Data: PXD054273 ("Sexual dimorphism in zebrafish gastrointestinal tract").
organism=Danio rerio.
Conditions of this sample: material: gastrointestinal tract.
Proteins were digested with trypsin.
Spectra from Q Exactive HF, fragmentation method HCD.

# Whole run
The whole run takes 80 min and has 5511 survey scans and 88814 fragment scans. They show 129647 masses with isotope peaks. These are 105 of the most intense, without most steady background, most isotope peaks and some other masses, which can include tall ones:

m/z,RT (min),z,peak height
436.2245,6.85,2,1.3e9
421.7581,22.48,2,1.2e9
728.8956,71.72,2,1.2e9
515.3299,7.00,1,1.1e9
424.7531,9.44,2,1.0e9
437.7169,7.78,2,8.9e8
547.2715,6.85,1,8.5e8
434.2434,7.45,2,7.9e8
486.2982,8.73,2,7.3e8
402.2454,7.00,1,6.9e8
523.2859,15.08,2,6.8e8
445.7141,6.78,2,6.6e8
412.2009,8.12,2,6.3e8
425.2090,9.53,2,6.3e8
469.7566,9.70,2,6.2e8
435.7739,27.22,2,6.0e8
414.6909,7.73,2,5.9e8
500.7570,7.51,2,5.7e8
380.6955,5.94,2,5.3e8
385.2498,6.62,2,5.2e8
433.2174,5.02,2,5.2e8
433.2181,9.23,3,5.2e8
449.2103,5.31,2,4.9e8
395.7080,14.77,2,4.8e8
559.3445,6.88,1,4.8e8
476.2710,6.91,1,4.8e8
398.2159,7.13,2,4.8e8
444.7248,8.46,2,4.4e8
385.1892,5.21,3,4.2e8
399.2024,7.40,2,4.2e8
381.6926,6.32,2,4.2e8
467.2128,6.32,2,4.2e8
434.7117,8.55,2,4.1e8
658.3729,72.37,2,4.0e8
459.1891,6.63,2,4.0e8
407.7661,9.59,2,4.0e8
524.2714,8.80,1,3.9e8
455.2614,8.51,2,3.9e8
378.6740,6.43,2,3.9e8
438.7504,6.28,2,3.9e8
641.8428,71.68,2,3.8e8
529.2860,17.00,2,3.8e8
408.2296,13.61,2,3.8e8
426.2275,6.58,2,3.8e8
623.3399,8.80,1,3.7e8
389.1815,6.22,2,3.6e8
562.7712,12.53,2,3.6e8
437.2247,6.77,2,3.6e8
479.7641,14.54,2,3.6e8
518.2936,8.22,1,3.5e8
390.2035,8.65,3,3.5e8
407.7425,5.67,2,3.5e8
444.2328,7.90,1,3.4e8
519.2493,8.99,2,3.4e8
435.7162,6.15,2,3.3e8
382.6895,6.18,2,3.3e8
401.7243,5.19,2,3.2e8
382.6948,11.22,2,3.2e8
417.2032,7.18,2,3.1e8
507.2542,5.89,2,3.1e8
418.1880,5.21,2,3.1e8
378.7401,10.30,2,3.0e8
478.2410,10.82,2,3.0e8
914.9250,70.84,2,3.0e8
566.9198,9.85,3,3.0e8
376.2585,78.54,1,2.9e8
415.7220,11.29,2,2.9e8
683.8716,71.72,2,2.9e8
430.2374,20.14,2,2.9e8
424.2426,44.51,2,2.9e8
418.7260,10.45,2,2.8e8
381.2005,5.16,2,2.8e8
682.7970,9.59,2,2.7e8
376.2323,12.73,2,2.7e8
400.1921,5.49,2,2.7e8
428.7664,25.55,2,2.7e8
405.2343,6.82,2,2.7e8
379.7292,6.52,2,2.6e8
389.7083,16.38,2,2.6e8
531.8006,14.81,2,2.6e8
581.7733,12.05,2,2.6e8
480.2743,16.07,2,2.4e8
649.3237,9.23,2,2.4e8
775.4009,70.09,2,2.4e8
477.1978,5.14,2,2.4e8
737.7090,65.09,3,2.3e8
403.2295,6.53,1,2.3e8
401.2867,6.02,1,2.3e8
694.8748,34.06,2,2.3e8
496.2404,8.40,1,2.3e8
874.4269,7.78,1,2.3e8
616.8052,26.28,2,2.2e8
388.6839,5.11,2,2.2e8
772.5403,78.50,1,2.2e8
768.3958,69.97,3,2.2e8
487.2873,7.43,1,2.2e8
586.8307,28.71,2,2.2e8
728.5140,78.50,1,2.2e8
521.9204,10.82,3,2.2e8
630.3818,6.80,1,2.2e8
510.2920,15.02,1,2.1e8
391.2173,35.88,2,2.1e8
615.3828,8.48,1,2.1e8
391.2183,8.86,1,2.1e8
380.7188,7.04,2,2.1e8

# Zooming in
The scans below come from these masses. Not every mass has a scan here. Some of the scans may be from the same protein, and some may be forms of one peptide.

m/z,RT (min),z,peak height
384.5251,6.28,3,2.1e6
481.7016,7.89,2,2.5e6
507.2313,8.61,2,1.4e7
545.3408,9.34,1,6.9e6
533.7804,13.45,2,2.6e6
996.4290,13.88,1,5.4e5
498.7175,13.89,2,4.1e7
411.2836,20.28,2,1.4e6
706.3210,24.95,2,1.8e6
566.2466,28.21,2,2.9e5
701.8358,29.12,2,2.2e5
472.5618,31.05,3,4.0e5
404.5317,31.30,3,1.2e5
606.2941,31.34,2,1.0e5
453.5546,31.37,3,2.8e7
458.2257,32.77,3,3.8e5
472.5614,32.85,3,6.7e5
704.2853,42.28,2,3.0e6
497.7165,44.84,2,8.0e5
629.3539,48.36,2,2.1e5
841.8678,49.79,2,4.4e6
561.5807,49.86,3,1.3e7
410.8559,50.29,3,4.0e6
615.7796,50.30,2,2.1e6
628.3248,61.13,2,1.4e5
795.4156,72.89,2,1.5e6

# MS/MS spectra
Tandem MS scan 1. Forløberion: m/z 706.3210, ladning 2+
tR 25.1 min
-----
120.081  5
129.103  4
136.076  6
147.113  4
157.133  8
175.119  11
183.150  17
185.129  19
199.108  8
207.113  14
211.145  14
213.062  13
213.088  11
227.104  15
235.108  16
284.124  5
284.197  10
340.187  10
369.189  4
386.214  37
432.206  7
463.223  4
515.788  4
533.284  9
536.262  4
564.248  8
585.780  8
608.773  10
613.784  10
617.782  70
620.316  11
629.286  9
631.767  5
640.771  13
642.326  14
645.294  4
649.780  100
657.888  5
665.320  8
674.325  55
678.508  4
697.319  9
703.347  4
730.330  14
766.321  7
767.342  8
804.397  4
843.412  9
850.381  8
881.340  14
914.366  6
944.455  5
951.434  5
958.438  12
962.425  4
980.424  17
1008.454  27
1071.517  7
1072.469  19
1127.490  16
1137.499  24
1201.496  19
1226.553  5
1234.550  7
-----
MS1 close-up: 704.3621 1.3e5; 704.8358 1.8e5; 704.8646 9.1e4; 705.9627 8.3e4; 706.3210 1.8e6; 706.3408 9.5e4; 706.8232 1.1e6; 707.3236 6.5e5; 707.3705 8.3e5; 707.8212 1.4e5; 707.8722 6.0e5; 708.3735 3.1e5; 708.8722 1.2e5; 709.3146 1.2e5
Assigned peaks: {"175.119": "y1 +R", "386.214": "y3 +PN", "533.284": "y4 +F", "620.316": "y5 +S", "767.342": "y6 +M[Oxidation]", "1072.469": "y9 +GTM[Oxidation]", "1201.496": "y10 +E", "649.780": "y11(2+) +P", "211.145": "b2 +LP", "340.187": "b3 +E", "645.294": "b6 +GTM[Oxidation]", "369.189": "y3-17", "951.434": "y8-64", "1008.454": "y9-64", "1137.499": "y10-64", "1234.550": "y11-64", "617.782": "y11-64(2+)", "640.771": "y11-18(2+)", "962.425": "b9-64", "183.150": "a2", "674.325": "prec-64(2+)", "697.319": "prec-18(2+)", "284.124": "internal PEG", "120.081": "immonium F"}
Candidate: LPEGTM[Oxidation]M[Oxidation]SFPNR [99%]
From: Galectin (lgals2b, A0AB32TSX7)

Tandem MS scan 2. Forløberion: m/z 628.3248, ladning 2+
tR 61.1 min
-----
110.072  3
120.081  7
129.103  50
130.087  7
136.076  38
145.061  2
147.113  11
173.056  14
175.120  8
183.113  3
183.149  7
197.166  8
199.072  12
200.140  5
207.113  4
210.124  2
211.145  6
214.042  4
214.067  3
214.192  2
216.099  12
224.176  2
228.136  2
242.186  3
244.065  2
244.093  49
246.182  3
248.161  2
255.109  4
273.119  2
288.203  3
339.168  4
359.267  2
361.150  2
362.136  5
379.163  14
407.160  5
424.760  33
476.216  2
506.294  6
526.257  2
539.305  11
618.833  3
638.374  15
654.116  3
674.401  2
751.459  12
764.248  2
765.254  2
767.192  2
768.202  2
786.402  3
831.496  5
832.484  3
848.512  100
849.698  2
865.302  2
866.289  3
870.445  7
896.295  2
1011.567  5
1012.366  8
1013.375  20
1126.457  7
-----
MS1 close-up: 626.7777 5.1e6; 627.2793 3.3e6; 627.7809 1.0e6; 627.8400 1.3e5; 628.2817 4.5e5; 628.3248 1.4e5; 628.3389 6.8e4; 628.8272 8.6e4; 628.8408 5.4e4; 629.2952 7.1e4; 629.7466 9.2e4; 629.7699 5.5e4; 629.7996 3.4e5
Assigned peaks: no assignments
Candidate: no confident match

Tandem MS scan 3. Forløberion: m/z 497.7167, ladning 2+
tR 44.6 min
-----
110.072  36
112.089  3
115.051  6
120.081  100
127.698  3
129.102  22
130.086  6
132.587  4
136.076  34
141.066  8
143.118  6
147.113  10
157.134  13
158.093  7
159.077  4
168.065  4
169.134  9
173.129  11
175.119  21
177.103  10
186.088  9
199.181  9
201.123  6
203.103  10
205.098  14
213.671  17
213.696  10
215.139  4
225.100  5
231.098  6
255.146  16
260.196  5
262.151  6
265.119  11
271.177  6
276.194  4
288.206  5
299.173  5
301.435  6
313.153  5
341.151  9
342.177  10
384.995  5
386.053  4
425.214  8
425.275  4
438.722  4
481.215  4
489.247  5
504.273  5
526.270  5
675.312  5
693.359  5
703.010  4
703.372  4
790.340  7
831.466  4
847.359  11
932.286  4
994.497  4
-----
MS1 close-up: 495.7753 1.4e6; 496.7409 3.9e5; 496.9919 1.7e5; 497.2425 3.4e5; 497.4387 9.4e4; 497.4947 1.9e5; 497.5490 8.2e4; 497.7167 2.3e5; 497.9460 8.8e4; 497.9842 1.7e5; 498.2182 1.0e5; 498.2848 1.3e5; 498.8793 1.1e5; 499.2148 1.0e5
Assigned peaks: {"255.146": "y2 +HV", "342.177": "y3 +S", "489.247": "y4 +F", "675.312": "y6 +DA", "790.340": "y7 +D", "847.359": "y8 +G", "205.098": "b2 +FG", "177.103": "a2", "110.072": "immonium H", "120.081": "immonium F"}
Candidate: FGDDAFSHV [90%]
From: Galectin (lgals2b, A0AB32TSX7)

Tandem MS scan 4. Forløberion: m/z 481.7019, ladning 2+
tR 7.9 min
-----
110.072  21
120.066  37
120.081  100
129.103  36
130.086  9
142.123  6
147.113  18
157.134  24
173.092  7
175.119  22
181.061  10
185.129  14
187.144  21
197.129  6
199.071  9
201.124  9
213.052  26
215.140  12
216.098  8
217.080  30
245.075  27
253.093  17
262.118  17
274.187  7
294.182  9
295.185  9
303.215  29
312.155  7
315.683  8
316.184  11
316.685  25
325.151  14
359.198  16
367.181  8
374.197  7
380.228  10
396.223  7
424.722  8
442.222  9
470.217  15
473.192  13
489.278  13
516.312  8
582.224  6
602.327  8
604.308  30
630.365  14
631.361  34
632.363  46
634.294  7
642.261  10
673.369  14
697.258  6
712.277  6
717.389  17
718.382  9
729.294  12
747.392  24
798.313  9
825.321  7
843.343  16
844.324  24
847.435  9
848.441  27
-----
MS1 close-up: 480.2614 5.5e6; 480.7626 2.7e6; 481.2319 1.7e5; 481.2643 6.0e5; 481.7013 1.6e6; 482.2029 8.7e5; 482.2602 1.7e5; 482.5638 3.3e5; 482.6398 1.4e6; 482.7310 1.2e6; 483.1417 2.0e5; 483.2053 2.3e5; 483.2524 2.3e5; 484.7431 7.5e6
Assigned peaks: {"120.066": "y1 +T", "262.118": "b2 +FN", "470.217": "b4 +AH", "642.261": "b6 +GD", "729.294": "b7 +S", "843.343": "b8 +N", "216.098": "y2-18", "217.080": "y2-17", "798.313": "y8-17", "712.277": "b7-17", "825.321": "b8-18", "442.222": "a4", "473.192": "prec-17(2+)", "110.072": "immonium H", "120.081": "immonium F"}
Candidate: FNAHGDSNT [95%]
From: Galectin (lgals2b, A0AB32TSX7)

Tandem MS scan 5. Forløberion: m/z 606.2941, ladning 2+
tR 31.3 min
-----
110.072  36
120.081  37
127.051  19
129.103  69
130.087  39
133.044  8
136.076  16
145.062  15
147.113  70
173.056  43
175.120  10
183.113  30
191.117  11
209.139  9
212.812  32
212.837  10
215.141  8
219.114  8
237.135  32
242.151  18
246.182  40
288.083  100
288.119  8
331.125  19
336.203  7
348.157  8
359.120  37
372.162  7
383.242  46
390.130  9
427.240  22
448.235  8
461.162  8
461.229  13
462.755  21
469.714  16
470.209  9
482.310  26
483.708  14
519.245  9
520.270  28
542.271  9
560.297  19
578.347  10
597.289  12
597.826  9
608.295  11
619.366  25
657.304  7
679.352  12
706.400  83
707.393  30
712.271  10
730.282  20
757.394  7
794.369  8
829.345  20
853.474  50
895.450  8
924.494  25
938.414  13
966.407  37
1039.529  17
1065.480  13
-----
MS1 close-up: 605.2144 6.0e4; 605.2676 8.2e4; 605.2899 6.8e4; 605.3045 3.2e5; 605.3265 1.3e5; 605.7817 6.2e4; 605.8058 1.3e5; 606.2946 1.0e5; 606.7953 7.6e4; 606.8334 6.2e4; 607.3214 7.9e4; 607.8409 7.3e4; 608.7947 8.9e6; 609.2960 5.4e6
Assigned peaks: {"147.113": "y1 +K", "246.182": "y2 +V", "383.242": "y3 +H", "482.310": "y4 +V", "619.366": "y5 +H", "706.400": "y6 +S", "853.474": "y7 +F", "427.240": "y7(2+)", "924.494": "y8 +A", "462.755": "y8(2+)", "1039.529": "y9 +D", "520.270": "y9(2+)", "173.056": "b2 +GD", "288.083": "b3 +D", "359.120": "b4 +A", "730.282": "b7 +FSH", "829.345": "b8 +V", "966.407": "b9 +H", "483.708": "b9(2+)", "1065.480": "b10 +V", "129.103": "y1-18", "130.087": "y1-17", "712.271": "b7-18", "145.062": "a2", "331.125": "a4", "938.414": "a9", "597.289": "prec-18(2+)", "191.117": "internal AF-28", "209.139": "internal HV-28", "219.114": "internal AF", "237.135": "internal HV", "336.203": "internal VHV", "461.229": "internal SHVH", "110.072": "immonium H", "120.081": "immonium F"}
Candidate: GDDAFSHVHVK [99%]
From: Galectin (lgals2b, A0AB32TSX7)

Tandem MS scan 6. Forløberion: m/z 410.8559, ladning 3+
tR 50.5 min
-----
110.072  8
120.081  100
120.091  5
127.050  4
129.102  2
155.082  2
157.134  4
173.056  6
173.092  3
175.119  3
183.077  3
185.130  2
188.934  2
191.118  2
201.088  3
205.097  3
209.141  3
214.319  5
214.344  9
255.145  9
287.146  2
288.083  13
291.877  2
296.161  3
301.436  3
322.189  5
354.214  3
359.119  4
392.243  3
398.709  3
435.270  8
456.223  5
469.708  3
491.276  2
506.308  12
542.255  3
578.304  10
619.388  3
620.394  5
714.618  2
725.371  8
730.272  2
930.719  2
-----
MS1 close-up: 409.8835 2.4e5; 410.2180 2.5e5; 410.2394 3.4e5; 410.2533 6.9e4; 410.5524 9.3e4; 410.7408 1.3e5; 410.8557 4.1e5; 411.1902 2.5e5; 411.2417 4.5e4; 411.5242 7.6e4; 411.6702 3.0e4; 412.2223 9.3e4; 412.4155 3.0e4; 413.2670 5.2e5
Relative to scan 3, the neutral mass is about 236.13 Da heavier. The peaks in common include that scan's b2 and y2. Moved by the same mass: that scan's y3 to 578.304 (y5 here), y4 to 725.371 (y6 here).
Assigned peaks: {"255.145": "y2 +HV", "354.214": "y3 +V", "491.276": "y4 +H", "578.304": "y5 +S", "725.371": "y6 +F", "398.709": "y7(2+) +A", "456.223": "y8(2+) +D", "205.097": "b2 +FG", "173.056": "internal GD", "288.083": "internal GDD", "359.119": "internal GDDA", "110.072": "immonium H", "120.081": "immonium F"}
Candidate: FGDDAFSHVHV [99%]
From: Galectin (lgals2b, A0AB32TSX7)

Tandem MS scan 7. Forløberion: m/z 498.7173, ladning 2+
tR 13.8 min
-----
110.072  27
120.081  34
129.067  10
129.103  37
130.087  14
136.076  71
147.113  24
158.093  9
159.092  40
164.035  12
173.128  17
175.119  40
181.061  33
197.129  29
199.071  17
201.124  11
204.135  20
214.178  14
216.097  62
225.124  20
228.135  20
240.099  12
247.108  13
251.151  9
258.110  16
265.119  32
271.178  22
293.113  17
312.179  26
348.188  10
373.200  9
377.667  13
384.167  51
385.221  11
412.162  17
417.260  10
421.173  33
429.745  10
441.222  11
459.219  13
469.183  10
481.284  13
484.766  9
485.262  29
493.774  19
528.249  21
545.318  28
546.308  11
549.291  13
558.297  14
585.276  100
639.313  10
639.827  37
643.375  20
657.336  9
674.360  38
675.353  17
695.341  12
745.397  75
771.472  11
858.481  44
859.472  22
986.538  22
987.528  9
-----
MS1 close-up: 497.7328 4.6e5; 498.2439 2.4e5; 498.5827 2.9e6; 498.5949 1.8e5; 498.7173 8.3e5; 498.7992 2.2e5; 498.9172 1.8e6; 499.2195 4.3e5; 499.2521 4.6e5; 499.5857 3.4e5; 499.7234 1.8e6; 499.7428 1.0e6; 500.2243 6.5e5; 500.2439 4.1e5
Assigned peaks: {"175.119": "y1 +R", "312.179": "y2 +H", "441.222": "y3 +E", "528.249": "y4 +S", "585.276": "y5 +G", "412.162": "b4", "469.183": "b5 +G", "158.093": "y1-17", "377.667": "y6-17(2+)", "384.167": "a4", "110.072": "immonium H", "159.092": "immonium W"}
Candidate: [Gln->pyro-Glu]-QGGWGSEHR [99%]
From: Galectin (lgals2b, A0AB32TSX7)
Probably mixed in: SQYEQLAEQNRK (3+, m/z 498.58): y1 147.113, b2 216.097, y3 417.260, y4 545.318, y5 674.360, y6 745.397, y7 858.481, y8 986.538

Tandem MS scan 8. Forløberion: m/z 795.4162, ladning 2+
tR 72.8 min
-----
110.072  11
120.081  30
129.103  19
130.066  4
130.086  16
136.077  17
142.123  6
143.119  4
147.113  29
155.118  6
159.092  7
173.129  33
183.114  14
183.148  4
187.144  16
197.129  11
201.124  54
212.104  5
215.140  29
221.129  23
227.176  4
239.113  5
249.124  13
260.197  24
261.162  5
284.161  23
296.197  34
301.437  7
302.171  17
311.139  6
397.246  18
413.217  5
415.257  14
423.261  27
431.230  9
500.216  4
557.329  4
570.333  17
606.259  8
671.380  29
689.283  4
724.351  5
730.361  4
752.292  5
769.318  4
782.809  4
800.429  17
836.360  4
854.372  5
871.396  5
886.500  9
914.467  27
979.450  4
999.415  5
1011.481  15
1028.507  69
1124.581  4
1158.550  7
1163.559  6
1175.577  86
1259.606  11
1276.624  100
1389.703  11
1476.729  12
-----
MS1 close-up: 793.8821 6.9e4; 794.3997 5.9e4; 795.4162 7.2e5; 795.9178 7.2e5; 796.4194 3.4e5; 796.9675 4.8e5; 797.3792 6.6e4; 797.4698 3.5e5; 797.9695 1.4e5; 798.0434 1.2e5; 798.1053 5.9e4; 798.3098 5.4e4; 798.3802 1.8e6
Assigned peaks: {"147.113": "y1 +K", "260.197": "y2 +I", "423.261": "y3 +Y", "570.333": "y4 +F", "671.380": "y5 +T", "914.467": "y7 +NE", "1028.507": "y8 +N", "1175.577": "y9 +F", "1276.624": "y10 +T", "1389.703": "y11 +I", "1476.729": "y12 +S", "201.124": "b2 +LS", "415.257": "b4 +IT", "129.103": "y1-18", "130.086": "y1-17", "1011.481": "y8-17", "1158.550": "y9-17", "1259.606": "y10-17", "730.361": "y12-17(2+)", "183.114": "b2-18", "296.197": "b3-18", "397.246": "b4-18", "173.129": "a2", "187.144": "internal IT-28", "197.129": "internal IT-18", "215.140": "internal IT", "221.129": "internal TF-28", "249.124": "internal TF", "284.161": "internal SIT-18", "302.171": "internal SIT", "311.139": "internal FY", "120.081": "immonium F", "136.077": "immonium Y"}
Candidate: LSITFNNETFYIK [99%]
From: Galectin (lgals2b, A0AB32TSX7)

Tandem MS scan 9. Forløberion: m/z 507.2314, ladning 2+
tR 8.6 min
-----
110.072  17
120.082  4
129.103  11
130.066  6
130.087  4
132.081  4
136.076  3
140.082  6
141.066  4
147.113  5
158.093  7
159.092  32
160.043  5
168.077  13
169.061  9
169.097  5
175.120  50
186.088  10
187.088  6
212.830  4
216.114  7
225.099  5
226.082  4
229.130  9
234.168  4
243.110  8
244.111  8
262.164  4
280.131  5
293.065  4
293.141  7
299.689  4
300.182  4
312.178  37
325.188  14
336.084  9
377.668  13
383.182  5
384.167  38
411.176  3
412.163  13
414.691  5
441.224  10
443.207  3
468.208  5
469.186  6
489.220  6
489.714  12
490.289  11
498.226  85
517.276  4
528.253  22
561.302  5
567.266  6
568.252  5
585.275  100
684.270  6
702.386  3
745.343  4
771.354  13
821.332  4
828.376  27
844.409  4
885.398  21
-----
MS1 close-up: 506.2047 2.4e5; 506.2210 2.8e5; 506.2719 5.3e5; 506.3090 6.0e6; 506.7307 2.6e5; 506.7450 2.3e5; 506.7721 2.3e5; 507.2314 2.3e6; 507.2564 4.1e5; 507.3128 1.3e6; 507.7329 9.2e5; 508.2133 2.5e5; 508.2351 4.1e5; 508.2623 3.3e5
Relative to scan 7, this peptide measures about 17.03 Da heavier. Shared peaks include scan 7's y1, y2, y3, y4 and y5.
Assigned peaks: {"175.120": "y1 +R", "312.178": "y2 +H", "441.224": "y3 +E", "528.253": "y4 +S", "585.275": "y5 +G", "293.141": "y5(2+)", "771.354": "y6 +W", "828.376": "y7 +G", "414.691": "y7(2+)", "885.398": "y8 +G", "443.207": "y8(2+)", "186.088": "b2 +QG", "243.110": "b3 +G", "567.266": "y5-18", "568.252": "y5-17", "377.668": "y6-17(2+)", "168.077": "b2-18", "169.061": "b2-17", "225.099": "b3-18", "226.082": "b3-17", "411.176": "b4-18", "412.163": "b4-17", "469.186": "b5-17", "684.270": "b7-18", "821.332": "b8-18", "158.093": "a2", "498.226": "prec-18(2+)", "216.114": "internal GW-28", "244.111": "internal GW", "110.072": "immonium H", "159.092": "immonium W"}
Candidate: QGGWGSEHR [99%]
From: Galectin (lgals2b, A0AB32TSX7)

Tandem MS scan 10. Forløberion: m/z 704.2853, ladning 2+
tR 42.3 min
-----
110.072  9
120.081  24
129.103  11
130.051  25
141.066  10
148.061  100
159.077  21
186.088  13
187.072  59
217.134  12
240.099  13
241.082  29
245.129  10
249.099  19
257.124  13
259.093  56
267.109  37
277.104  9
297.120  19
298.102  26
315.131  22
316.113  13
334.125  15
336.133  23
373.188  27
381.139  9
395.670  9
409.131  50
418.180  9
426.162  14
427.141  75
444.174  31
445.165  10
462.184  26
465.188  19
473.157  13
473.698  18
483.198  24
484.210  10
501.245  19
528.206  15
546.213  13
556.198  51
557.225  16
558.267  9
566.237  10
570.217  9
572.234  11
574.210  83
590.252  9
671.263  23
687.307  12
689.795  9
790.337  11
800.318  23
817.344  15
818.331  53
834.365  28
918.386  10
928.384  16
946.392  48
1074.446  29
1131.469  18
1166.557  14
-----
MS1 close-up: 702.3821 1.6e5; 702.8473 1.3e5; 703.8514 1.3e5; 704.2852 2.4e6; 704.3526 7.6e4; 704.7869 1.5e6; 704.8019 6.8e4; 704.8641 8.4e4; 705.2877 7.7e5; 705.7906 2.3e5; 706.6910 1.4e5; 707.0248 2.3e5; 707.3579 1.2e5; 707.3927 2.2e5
Assigned peaks: {"148.061": "y1 +E", "277.104": "y2 +E", "334.125": "y3 +G", "462.184": "y4 +Q", "834.365": "y7 +PFQ", "267.109": "b2 +EH", "427.141": "b3 +C[Carbamidomethyl]", "574.210": "b4 +F", "671.263": "b5 +P", "336.133": "b5(2+)", "818.331": "b6 +F", "946.392": "b7 +Q", "473.698": "b7(2+)", "1074.446": "b8 +Q", "1131.469": "b9 +G", "566.237": "b9(2+)", "130.051": "y1-18", "259.093": "y2-18", "316.113": "y3-18", "444.174": "y4-18", "572.234": "y5-18", "817.344": "y7-17", "249.099": "b2-18", "409.131": "b3-18", "556.198": "b4-18", "800.318": "b6-18", "928.384": "b7-18", "465.188": "b7-17(2+)", "546.213": "a4", "790.337": "a6", "159.077": "internal GE-28", "186.088": "internal QG", "187.072": "internal GE", "217.134": "internal FP-28", "245.129": "internal FP", "257.124": "internal QQ", "297.120": "internal QGE-18", "315.131": "internal QGE", "373.188": "internal PFQ", "445.165": "internal HC[Carbamidomethyl]F", "501.245": "internal PFQQ", "558.267": "internal PFQQG", "687.307": "internal PFQQGE", "110.072": "immonium H", "120.081": "immonium F"}
Candidate: EHC[Carbamidomethyl]FPFQQGEE [99%]
From: Galectin (lgals2b, A0AB32TSX7)

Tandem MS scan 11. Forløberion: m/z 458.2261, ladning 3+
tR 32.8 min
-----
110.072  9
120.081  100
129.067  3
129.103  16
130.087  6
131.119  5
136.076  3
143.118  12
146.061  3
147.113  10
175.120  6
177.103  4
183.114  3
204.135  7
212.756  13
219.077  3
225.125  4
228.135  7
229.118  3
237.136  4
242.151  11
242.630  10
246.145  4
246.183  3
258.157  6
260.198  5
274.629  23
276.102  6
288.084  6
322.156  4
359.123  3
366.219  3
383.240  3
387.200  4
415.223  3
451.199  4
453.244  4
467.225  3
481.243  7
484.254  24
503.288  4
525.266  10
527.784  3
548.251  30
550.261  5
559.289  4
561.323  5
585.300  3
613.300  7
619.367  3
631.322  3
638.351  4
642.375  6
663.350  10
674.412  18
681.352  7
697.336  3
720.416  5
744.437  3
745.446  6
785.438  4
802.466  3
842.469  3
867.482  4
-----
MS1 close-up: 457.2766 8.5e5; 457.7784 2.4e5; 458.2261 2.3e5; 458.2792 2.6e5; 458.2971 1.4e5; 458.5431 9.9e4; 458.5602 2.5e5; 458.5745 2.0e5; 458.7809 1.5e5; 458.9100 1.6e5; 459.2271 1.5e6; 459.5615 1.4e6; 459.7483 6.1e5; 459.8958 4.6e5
Assigned peaks: {"147.113": "y1 +K", "246.183": "y2 +V", "383.240": "y3 +H", "619.367": "y5 +HV", "720.416": "y6 +T", "867.482": "y7 +F", "613.300": "y11(2+)", "129.103": "y1-18", "130.087": "y1-17", "177.103": "a2", "288.084": "internal GDD", "359.123": "internal GDDA", "110.072": "immonium H", "120.081": "immonium F"}
Candidate: FGDDAFTHVHVK [99%]
From: a variant or close relative of Galectin (lgals2b, A0AB32TSX7)

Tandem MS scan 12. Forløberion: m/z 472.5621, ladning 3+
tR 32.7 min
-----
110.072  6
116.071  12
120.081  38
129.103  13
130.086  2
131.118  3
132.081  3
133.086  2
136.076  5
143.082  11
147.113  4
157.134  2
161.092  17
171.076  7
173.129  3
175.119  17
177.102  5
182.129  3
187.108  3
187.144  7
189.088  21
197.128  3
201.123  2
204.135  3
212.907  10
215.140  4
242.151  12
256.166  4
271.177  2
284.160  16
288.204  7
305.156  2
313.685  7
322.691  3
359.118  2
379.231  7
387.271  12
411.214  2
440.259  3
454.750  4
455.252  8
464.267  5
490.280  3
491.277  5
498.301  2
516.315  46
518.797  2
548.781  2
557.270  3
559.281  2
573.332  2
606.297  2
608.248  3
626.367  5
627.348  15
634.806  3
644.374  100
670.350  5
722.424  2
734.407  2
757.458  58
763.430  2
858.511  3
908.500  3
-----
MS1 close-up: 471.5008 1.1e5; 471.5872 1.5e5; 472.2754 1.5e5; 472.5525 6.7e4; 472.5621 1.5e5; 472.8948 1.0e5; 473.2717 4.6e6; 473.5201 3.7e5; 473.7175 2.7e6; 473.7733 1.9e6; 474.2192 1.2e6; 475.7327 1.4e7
Assigned peaks: {"147.113": "y1 +K", "440.259": "y3 +H[Carbamidomethyl]V", "763.430": "y6 +SHV", "491.277": "y8(2+) +AF", "548.781": "y9(2+) +D", "606.297": "y10(2+) +D", "634.806": "y11(2+) +G", "129.103": "y1-18", "130.086": "y1-17", "177.102": "a2", "110.072": "immonium H", "120.081": "immonium F"}
Candidate: FGDDAFSHVH[Carbamidomethyl]VK [35%]
From: Galectin (lgals2b, A0AB32TSX7), if the peptide is right

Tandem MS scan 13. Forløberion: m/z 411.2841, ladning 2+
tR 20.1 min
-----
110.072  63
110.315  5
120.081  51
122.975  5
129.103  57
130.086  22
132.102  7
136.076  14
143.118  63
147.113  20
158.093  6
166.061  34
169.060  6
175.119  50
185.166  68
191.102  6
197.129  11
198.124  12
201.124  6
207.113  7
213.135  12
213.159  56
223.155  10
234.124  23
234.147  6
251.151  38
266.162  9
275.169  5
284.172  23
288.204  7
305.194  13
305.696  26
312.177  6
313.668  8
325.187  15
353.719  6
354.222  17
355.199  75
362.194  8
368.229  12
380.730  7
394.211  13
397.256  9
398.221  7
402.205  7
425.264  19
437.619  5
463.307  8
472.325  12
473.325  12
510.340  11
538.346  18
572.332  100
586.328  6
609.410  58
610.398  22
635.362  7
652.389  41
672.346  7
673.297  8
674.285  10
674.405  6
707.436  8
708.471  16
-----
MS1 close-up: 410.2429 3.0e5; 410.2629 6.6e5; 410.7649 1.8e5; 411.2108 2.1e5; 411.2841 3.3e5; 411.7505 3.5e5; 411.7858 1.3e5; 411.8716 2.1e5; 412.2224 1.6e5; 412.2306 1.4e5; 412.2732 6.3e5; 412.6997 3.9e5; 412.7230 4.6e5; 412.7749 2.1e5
Assigned peaks: {"147.113": "y1 +K", "284.172": "y2 +H", "397.256": "y3 +L", "510.340": "y4 +L", "609.410": "y5 +V", "708.471": "y6 +V", "213.159": "b2 +IV", "129.103": "y1-18", "130.086": "y1-17", "266.162": "y2-18", "185.166": "a2", "110.072": "immonium H"}
Candidate: IVVLLHK [99%]
From: Uncharacterized protein isoform X1 (itih3b.2, A0A8M6Z906)

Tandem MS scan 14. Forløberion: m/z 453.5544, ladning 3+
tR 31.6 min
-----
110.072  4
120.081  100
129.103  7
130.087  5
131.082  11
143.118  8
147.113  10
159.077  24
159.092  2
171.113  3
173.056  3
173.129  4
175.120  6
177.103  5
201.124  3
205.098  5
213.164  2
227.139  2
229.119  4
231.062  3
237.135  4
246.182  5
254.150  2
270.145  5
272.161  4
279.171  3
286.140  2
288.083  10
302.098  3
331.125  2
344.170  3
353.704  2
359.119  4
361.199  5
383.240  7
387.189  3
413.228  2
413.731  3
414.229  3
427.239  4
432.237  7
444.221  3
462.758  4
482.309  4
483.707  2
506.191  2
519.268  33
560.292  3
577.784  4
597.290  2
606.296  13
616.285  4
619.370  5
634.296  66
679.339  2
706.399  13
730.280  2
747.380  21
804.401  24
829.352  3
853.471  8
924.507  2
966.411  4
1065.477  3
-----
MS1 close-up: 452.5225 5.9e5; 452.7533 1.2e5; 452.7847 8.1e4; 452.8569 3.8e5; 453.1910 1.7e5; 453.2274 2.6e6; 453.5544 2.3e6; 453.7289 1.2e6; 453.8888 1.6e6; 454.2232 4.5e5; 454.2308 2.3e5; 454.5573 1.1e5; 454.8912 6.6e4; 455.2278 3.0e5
Against scan 6, this peptide measures about 128.10 Da heavier. Recurring here: scan 6's b2. Shifted by that mass: scan 6's y2 to 383.240 (y3 here), y3 to 482.309 (y4 here), y4 to 619.370 (y5 here), y5 to 706.399 (y6 here), y6 to 853.471 (y7 here).
Assigned peaks: {"147.113": "y1 +K", "246.182": "y2 +V", "383.240": "y3 +H", "482.309": "y4 +V", "619.370": "y5 +H", "706.399": "y6 +S", "353.704": "y6(2+)", "853.471": "y7 +F", "427.239": "y7(2+)", "924.507": "y8 +A", "462.758": "y8(2+)", "577.784": "y10(2+) +DD", "606.296": "y11(2+) +G", "205.098": "b2 +FG", "506.191": "b5 +DDA", "129.103": "y1-18", "130.087": "y1-17", "597.290": "y11-18(2+)", "177.103": "a2", "288.083": "internal GDD", "302.098": "internal DDA", "359.119": "internal GDDA", "110.072": "immonium H", "120.081": "immonium F"}
Candidate: FGDDAFSHVHVK [99%]
From: Galectin (lgals2b, A0AB32TSX7)

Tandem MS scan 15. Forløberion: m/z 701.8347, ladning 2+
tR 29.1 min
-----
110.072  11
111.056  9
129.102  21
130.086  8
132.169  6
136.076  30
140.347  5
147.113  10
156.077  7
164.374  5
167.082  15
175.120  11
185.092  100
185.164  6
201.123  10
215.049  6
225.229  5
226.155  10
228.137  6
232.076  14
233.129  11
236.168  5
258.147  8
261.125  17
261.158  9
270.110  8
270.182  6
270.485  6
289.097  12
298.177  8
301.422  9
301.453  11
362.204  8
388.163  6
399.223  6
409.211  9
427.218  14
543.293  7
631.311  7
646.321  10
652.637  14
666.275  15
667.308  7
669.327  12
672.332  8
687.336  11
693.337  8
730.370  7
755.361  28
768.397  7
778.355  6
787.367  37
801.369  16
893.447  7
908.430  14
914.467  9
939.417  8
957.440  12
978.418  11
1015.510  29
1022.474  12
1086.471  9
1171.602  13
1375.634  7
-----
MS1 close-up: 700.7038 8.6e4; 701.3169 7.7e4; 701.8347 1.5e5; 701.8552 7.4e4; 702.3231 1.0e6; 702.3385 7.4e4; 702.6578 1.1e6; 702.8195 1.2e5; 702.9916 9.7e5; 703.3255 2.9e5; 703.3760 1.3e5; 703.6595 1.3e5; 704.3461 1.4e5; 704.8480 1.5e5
Assigned peaks: {"175.120": "y1 +R", "543.293": "y5", "672.332": "y6 +E", "801.369": "y7 +E", "914.467": "y8 +I", "1015.510": "y9 +T", "1171.602": "y11 +GV", "232.076": "b2 +AC[Carbamidomethyl]", "289.097": "b3 +G", "388.163": "b4 +V"}
Candidate: AC[Carbamidomethyl]GVTIEEGPVDR [99%]
From: Glyoxalase domain-containing protein 5 (glod5, Q502D1)

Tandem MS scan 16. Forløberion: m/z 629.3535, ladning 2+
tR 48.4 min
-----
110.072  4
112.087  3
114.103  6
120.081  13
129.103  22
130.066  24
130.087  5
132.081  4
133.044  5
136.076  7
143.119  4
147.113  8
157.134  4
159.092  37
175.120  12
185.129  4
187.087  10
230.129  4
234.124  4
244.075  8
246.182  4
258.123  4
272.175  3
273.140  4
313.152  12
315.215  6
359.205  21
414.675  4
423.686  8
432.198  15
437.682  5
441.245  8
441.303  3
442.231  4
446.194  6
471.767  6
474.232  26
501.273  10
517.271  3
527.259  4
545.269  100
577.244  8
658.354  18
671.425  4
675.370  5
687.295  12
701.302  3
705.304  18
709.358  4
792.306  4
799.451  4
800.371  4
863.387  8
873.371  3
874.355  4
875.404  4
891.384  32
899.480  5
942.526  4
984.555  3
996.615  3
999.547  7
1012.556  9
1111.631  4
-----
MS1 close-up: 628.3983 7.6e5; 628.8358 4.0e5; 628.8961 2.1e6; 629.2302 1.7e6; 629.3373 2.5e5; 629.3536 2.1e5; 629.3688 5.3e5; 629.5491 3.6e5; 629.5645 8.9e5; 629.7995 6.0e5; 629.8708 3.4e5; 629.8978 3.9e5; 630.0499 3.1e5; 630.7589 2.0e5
Assigned peaks: {"175.120": "y1 +R", "272.175": "y2 +P", "671.425": "y6", "112.087": "immonium R-17", "120.081": "immonium F", "136.076": "immonium Y"}
Candidate: YFYILASKPR [90%]
From: Si:ch211-93g23.2 (si:ch211-93g23.2, B7ZD59)

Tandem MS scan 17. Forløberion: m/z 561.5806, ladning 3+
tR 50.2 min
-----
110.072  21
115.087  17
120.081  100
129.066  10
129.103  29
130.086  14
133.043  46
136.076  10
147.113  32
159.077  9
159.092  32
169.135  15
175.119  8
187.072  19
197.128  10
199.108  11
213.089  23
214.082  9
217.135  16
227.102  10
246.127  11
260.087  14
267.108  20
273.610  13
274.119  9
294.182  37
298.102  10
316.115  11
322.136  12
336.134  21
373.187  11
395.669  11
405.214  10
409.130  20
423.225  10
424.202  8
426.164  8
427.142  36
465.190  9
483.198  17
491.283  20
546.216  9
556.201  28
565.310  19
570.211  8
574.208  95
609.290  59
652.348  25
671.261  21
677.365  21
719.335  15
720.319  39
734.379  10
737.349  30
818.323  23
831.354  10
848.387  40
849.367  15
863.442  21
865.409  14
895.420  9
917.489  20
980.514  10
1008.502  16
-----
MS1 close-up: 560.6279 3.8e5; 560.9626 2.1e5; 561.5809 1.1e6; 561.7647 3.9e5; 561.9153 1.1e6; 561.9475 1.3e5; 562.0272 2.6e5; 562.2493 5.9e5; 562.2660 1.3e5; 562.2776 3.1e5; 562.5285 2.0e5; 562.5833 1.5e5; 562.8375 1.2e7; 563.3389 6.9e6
Relative to scan 10, the neutral mass is about 275.16 Da heavier. Recurring here: scan 10's b2, b3, b4, b5, b5(2+) and b6. Shifted by that mass: that scan's y1 to 423.225 (y3 here), y3 to 609.290 (y5 here), y4 to 737.349 (y6 here).
Assigned peaks: {"147.113": "y1 +K", "294.182": "y2 +F", "423.225": "y3 +E", "609.290": "y5 +GE", "737.349": "y6 +Q", "865.409": "y7 +Q", "267.108": "b2 +EH", "427.142": "b3 +C[Carbamidomethyl]", "574.208": "b4 +F", "671.261": "b5 +P", "336.134": "b5(2+)", "818.323": "b6 +F", "129.103": "y1-18", "130.086": "y1-17", "405.214": "y3-18", "719.335": "y6-18", "720.319": "y6-17", "848.387": "y7-17", "424.202": "y7-18(2+)", "409.130": "b3-18", "556.201": "b4-18", "465.190": "b7-17(2+)", "546.216": "a4", "159.077": "internal GE-28", "187.072": "internal GE", "298.102": "internal GEE-18", "316.115": "internal GEE", "373.187": "internal PFQ", "110.072": "immonium H", "120.081": "immonium F", "133.043": "immonium C(cam)"}
Candidate: EHC[Carbamidomethyl]FPFQQGEEFK [99%]
From: Galectin (lgals2b, A0AB32TSX7)

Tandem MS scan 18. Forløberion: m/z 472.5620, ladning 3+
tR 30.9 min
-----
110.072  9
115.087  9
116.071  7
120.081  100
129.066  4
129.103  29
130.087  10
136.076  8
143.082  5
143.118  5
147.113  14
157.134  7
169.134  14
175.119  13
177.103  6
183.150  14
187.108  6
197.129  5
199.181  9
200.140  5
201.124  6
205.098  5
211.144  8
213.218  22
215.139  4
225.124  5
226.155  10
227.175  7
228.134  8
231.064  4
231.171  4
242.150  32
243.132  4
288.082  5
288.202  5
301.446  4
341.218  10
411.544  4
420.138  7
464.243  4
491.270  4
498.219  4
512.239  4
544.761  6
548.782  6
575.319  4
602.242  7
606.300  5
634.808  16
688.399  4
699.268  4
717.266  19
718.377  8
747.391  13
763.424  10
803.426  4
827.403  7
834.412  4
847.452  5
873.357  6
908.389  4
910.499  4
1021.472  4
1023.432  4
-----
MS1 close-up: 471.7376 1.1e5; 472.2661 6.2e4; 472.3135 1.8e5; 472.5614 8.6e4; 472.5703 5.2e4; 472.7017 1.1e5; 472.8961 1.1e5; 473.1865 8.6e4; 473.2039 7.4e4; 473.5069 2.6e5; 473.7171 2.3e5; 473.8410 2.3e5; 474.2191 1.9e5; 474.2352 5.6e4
Assigned peaks: {"147.113": "y1 +K", "763.424": "y6", "910.499": "y7 +F", "491.270": "y8(2+) +A", "548.782": "y9(2+) +D", "606.300": "y10(2+) +D", "634.808": "y11(2+) +G", "205.098": "b2 +FG", "129.103": "y1-18", "130.087": "y1-17", "177.103": "a2", "288.082": "internal GDD", "110.072": "immonium H", "120.081": "immonium F"}
Candidate: FGDDAFSH[Carbamidomethyl]VHVK [35%]; or FGDDAFSHVH[Carbamidomethyl]VK [35%]
Localization is not certain.
From: Galectin (lgals2b, A0AB32TSX7), if the peptide is right

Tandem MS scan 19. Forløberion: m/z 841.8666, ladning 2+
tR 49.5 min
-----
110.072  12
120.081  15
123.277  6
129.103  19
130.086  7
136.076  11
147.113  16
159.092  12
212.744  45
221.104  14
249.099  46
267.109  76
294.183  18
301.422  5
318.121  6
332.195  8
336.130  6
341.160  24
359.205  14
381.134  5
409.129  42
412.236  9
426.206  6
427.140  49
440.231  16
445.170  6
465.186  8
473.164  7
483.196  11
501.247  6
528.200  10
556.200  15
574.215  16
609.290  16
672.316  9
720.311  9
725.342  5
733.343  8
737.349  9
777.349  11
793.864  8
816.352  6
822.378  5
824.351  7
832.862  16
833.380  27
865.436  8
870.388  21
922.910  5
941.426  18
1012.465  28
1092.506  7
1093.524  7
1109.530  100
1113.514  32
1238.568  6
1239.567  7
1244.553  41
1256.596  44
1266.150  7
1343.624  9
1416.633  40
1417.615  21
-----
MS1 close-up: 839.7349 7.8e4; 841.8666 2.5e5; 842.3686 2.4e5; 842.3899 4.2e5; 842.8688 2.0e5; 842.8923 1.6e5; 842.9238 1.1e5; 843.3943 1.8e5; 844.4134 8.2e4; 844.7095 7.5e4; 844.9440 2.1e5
The same neutral mass as scan 17, at another charge. Shared peaks include scan 17's b2, b3, b4, y1, y2, y5 and y6.
Assigned peaks: {"147.113": "y1 +K", "294.183": "y2 +F", "609.290": "y5 +GEE", "737.349": "y6 +Q", "1109.530": "y9 +PFQ", "1256.596": "y10 +F", "1416.633": "y11 +C[Carbamidomethyl]", "777.349": "y12(2+) +H", "267.109": "b2 +EH", "427.140": "b3 +C[Carbamidomethyl]", "574.215": "b4 +F", "129.103": "y1-18", "130.086": "y1-17", "1092.506": "y9-17", "1239.567": "y10-17", "249.099": "b2-18", "409.129": "b3-18", "556.200": "b4-18", "465.186": "b7-17(2+)", "832.862": "prec-18(2+)", "445.170": "internal HC[Carbamidomethyl]F", "501.247": "internal PFQQ", "110.072": "immonium H", "120.081": "immonium F"}
Candidate: EHC[Carbamidomethyl]FPFQQGEEFK [99%]
From: Galectin (lgals2b, A0AB32TSX7)

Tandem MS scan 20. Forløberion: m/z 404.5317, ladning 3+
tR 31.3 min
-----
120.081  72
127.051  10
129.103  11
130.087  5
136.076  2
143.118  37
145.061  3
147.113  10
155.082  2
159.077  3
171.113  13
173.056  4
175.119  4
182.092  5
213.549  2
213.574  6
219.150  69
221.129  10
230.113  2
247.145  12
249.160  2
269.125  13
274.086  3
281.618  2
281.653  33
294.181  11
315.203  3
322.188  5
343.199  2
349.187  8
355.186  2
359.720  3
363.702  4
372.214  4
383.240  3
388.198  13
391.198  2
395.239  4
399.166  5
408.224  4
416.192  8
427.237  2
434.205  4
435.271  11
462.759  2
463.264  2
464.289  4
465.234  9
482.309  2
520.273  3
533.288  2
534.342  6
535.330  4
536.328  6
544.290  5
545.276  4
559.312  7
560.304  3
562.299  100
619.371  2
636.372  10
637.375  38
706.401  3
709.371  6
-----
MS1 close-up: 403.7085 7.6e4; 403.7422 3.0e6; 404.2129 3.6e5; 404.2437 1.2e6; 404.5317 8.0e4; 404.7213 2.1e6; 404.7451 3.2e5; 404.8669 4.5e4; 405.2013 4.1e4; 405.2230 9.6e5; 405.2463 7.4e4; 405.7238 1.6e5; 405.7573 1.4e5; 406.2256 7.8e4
Same neutral mass as scan 5, in a different charge state and at about the same time. Shared peaks include that scan's y1, y3, y4, y5, y6, y7(2+), y8(2+) and y9(2+).
Assigned peaks: {"147.113": "y1 +K", "383.240": "y3 +HV", "482.309": "y4 +V", "619.371": "y5 +H", "706.401": "y6 +S", "427.237": "y7(2+) +F", "462.759": "y8(2+) +A", "520.273": "y9(2+) +D", "173.056": "b2 +GD", "129.103": "y1-18", "130.087": "y1-17", "145.061": "a2", "120.081": "immonium F", "463.264": "y8(2+)+i"}
Candidate: GDDAFSHVHVK [95%]
From: Galectin (lgals2b, A0AB32TSX7)

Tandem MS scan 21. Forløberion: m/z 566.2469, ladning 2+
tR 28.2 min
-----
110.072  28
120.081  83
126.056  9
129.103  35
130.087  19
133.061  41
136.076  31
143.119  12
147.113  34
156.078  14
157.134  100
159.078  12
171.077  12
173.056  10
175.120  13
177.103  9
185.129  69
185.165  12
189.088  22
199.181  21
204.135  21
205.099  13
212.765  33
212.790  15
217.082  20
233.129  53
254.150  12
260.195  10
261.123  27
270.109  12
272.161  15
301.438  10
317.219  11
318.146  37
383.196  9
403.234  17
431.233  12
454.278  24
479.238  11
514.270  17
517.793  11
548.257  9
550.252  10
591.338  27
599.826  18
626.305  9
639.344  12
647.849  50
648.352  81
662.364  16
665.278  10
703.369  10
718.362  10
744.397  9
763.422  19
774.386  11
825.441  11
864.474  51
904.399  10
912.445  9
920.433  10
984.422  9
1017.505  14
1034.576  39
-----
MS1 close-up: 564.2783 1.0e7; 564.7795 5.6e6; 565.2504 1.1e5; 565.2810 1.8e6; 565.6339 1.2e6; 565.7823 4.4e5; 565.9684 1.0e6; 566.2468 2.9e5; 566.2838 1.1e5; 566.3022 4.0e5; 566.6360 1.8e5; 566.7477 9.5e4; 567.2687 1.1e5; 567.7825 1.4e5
Compared with scan 6, this peptide measures about 99.07 Da lighter. Shared peaks include that scan's b2. Shifted by that mass: that scan's y2 to 156.078 (y1 here), y5 to 479.238 (y4 here), y6 to 626.305 (y5 here).
Assigned peaks: {"156.078": "y1 +H", "479.238": "y4 +SHV", "626.305": "y5 +F", "984.422": "y9", "205.099": "b2 +FG", "177.103": "a2", "110.072": "immonium H", "120.081": "immonium F"}
Candidate: FGDDAFSHVH [65%]
From: Galectin (lgals2b, A0AB32TSX7), if the peptide is right

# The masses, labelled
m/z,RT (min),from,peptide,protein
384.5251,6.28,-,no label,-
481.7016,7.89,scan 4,FNAHGDSNT,lgals2b
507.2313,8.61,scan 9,QGGWGSEHR,lgals2b
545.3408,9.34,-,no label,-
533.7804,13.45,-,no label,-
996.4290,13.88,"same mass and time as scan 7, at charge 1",[Gln->pyro-Glu]-QGGWGSEHR,lgals2b
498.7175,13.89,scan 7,[Gln->pyro-Glu]-QGGWGSEHR,lgals2b
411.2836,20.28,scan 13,IVVLLHK,itih3b.2
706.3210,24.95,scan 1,LPEGTM[Oxidation]M[Oxidation]SFPNR,lgals2b
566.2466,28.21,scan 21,FGDDAFSHVH (uncertain),"lgals2b, if the peptide is right"
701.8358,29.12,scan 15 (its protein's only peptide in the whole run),AC[Carbamidomethyl]GVTIEEGPVDR,glod5 (rests on one peptide)
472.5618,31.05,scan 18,FGDDAFSH[Carbamidomethyl]VHVK (only a guess),"lgals2b, if the peptide is right"
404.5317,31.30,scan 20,GDDAFSHVHVK,lgals2b
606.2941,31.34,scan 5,GDDAFSHVHVK,lgals2b
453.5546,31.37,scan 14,FGDDAFSHVHVK,lgals2b
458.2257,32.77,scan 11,FGDDAFTHVHVK,a variant or close relative of lgals2b
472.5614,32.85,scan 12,FGDDAFSHVH[Carbamidomethyl]VK (only a guess),"lgals2b, if the peptide is right"
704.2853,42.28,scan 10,EHC[Carbamidomethyl]FPFQQGEE,lgals2b
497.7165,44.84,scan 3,FGDDAFSHV,lgals2b
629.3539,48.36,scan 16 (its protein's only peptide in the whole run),YFYILASKPR,si:ch211-93g23.2 (rests on one peptide)
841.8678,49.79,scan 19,EHC[Carbamidomethyl]FPFQQGEEFK,lgals2b
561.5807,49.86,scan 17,EHC[Carbamidomethyl]FPFQQGEEFK,lgals2b
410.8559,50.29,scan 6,FGDDAFSHVHV,lgals2b
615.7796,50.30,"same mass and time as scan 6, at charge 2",FGDDAFSHVHV,lgals2b
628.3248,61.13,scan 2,no label,-
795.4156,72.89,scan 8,LSITFNNETFYIK,lgals2b

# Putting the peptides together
- Scans 1, 3, 4, 5, 6, 7, 8, 9, 10, 11, 14, 17, 19 and 20: 11 peptides of Galectin (lgals2b, A0AB32TSX7) or of its close relatives. Scans 12, 18 and 21 may belong here too.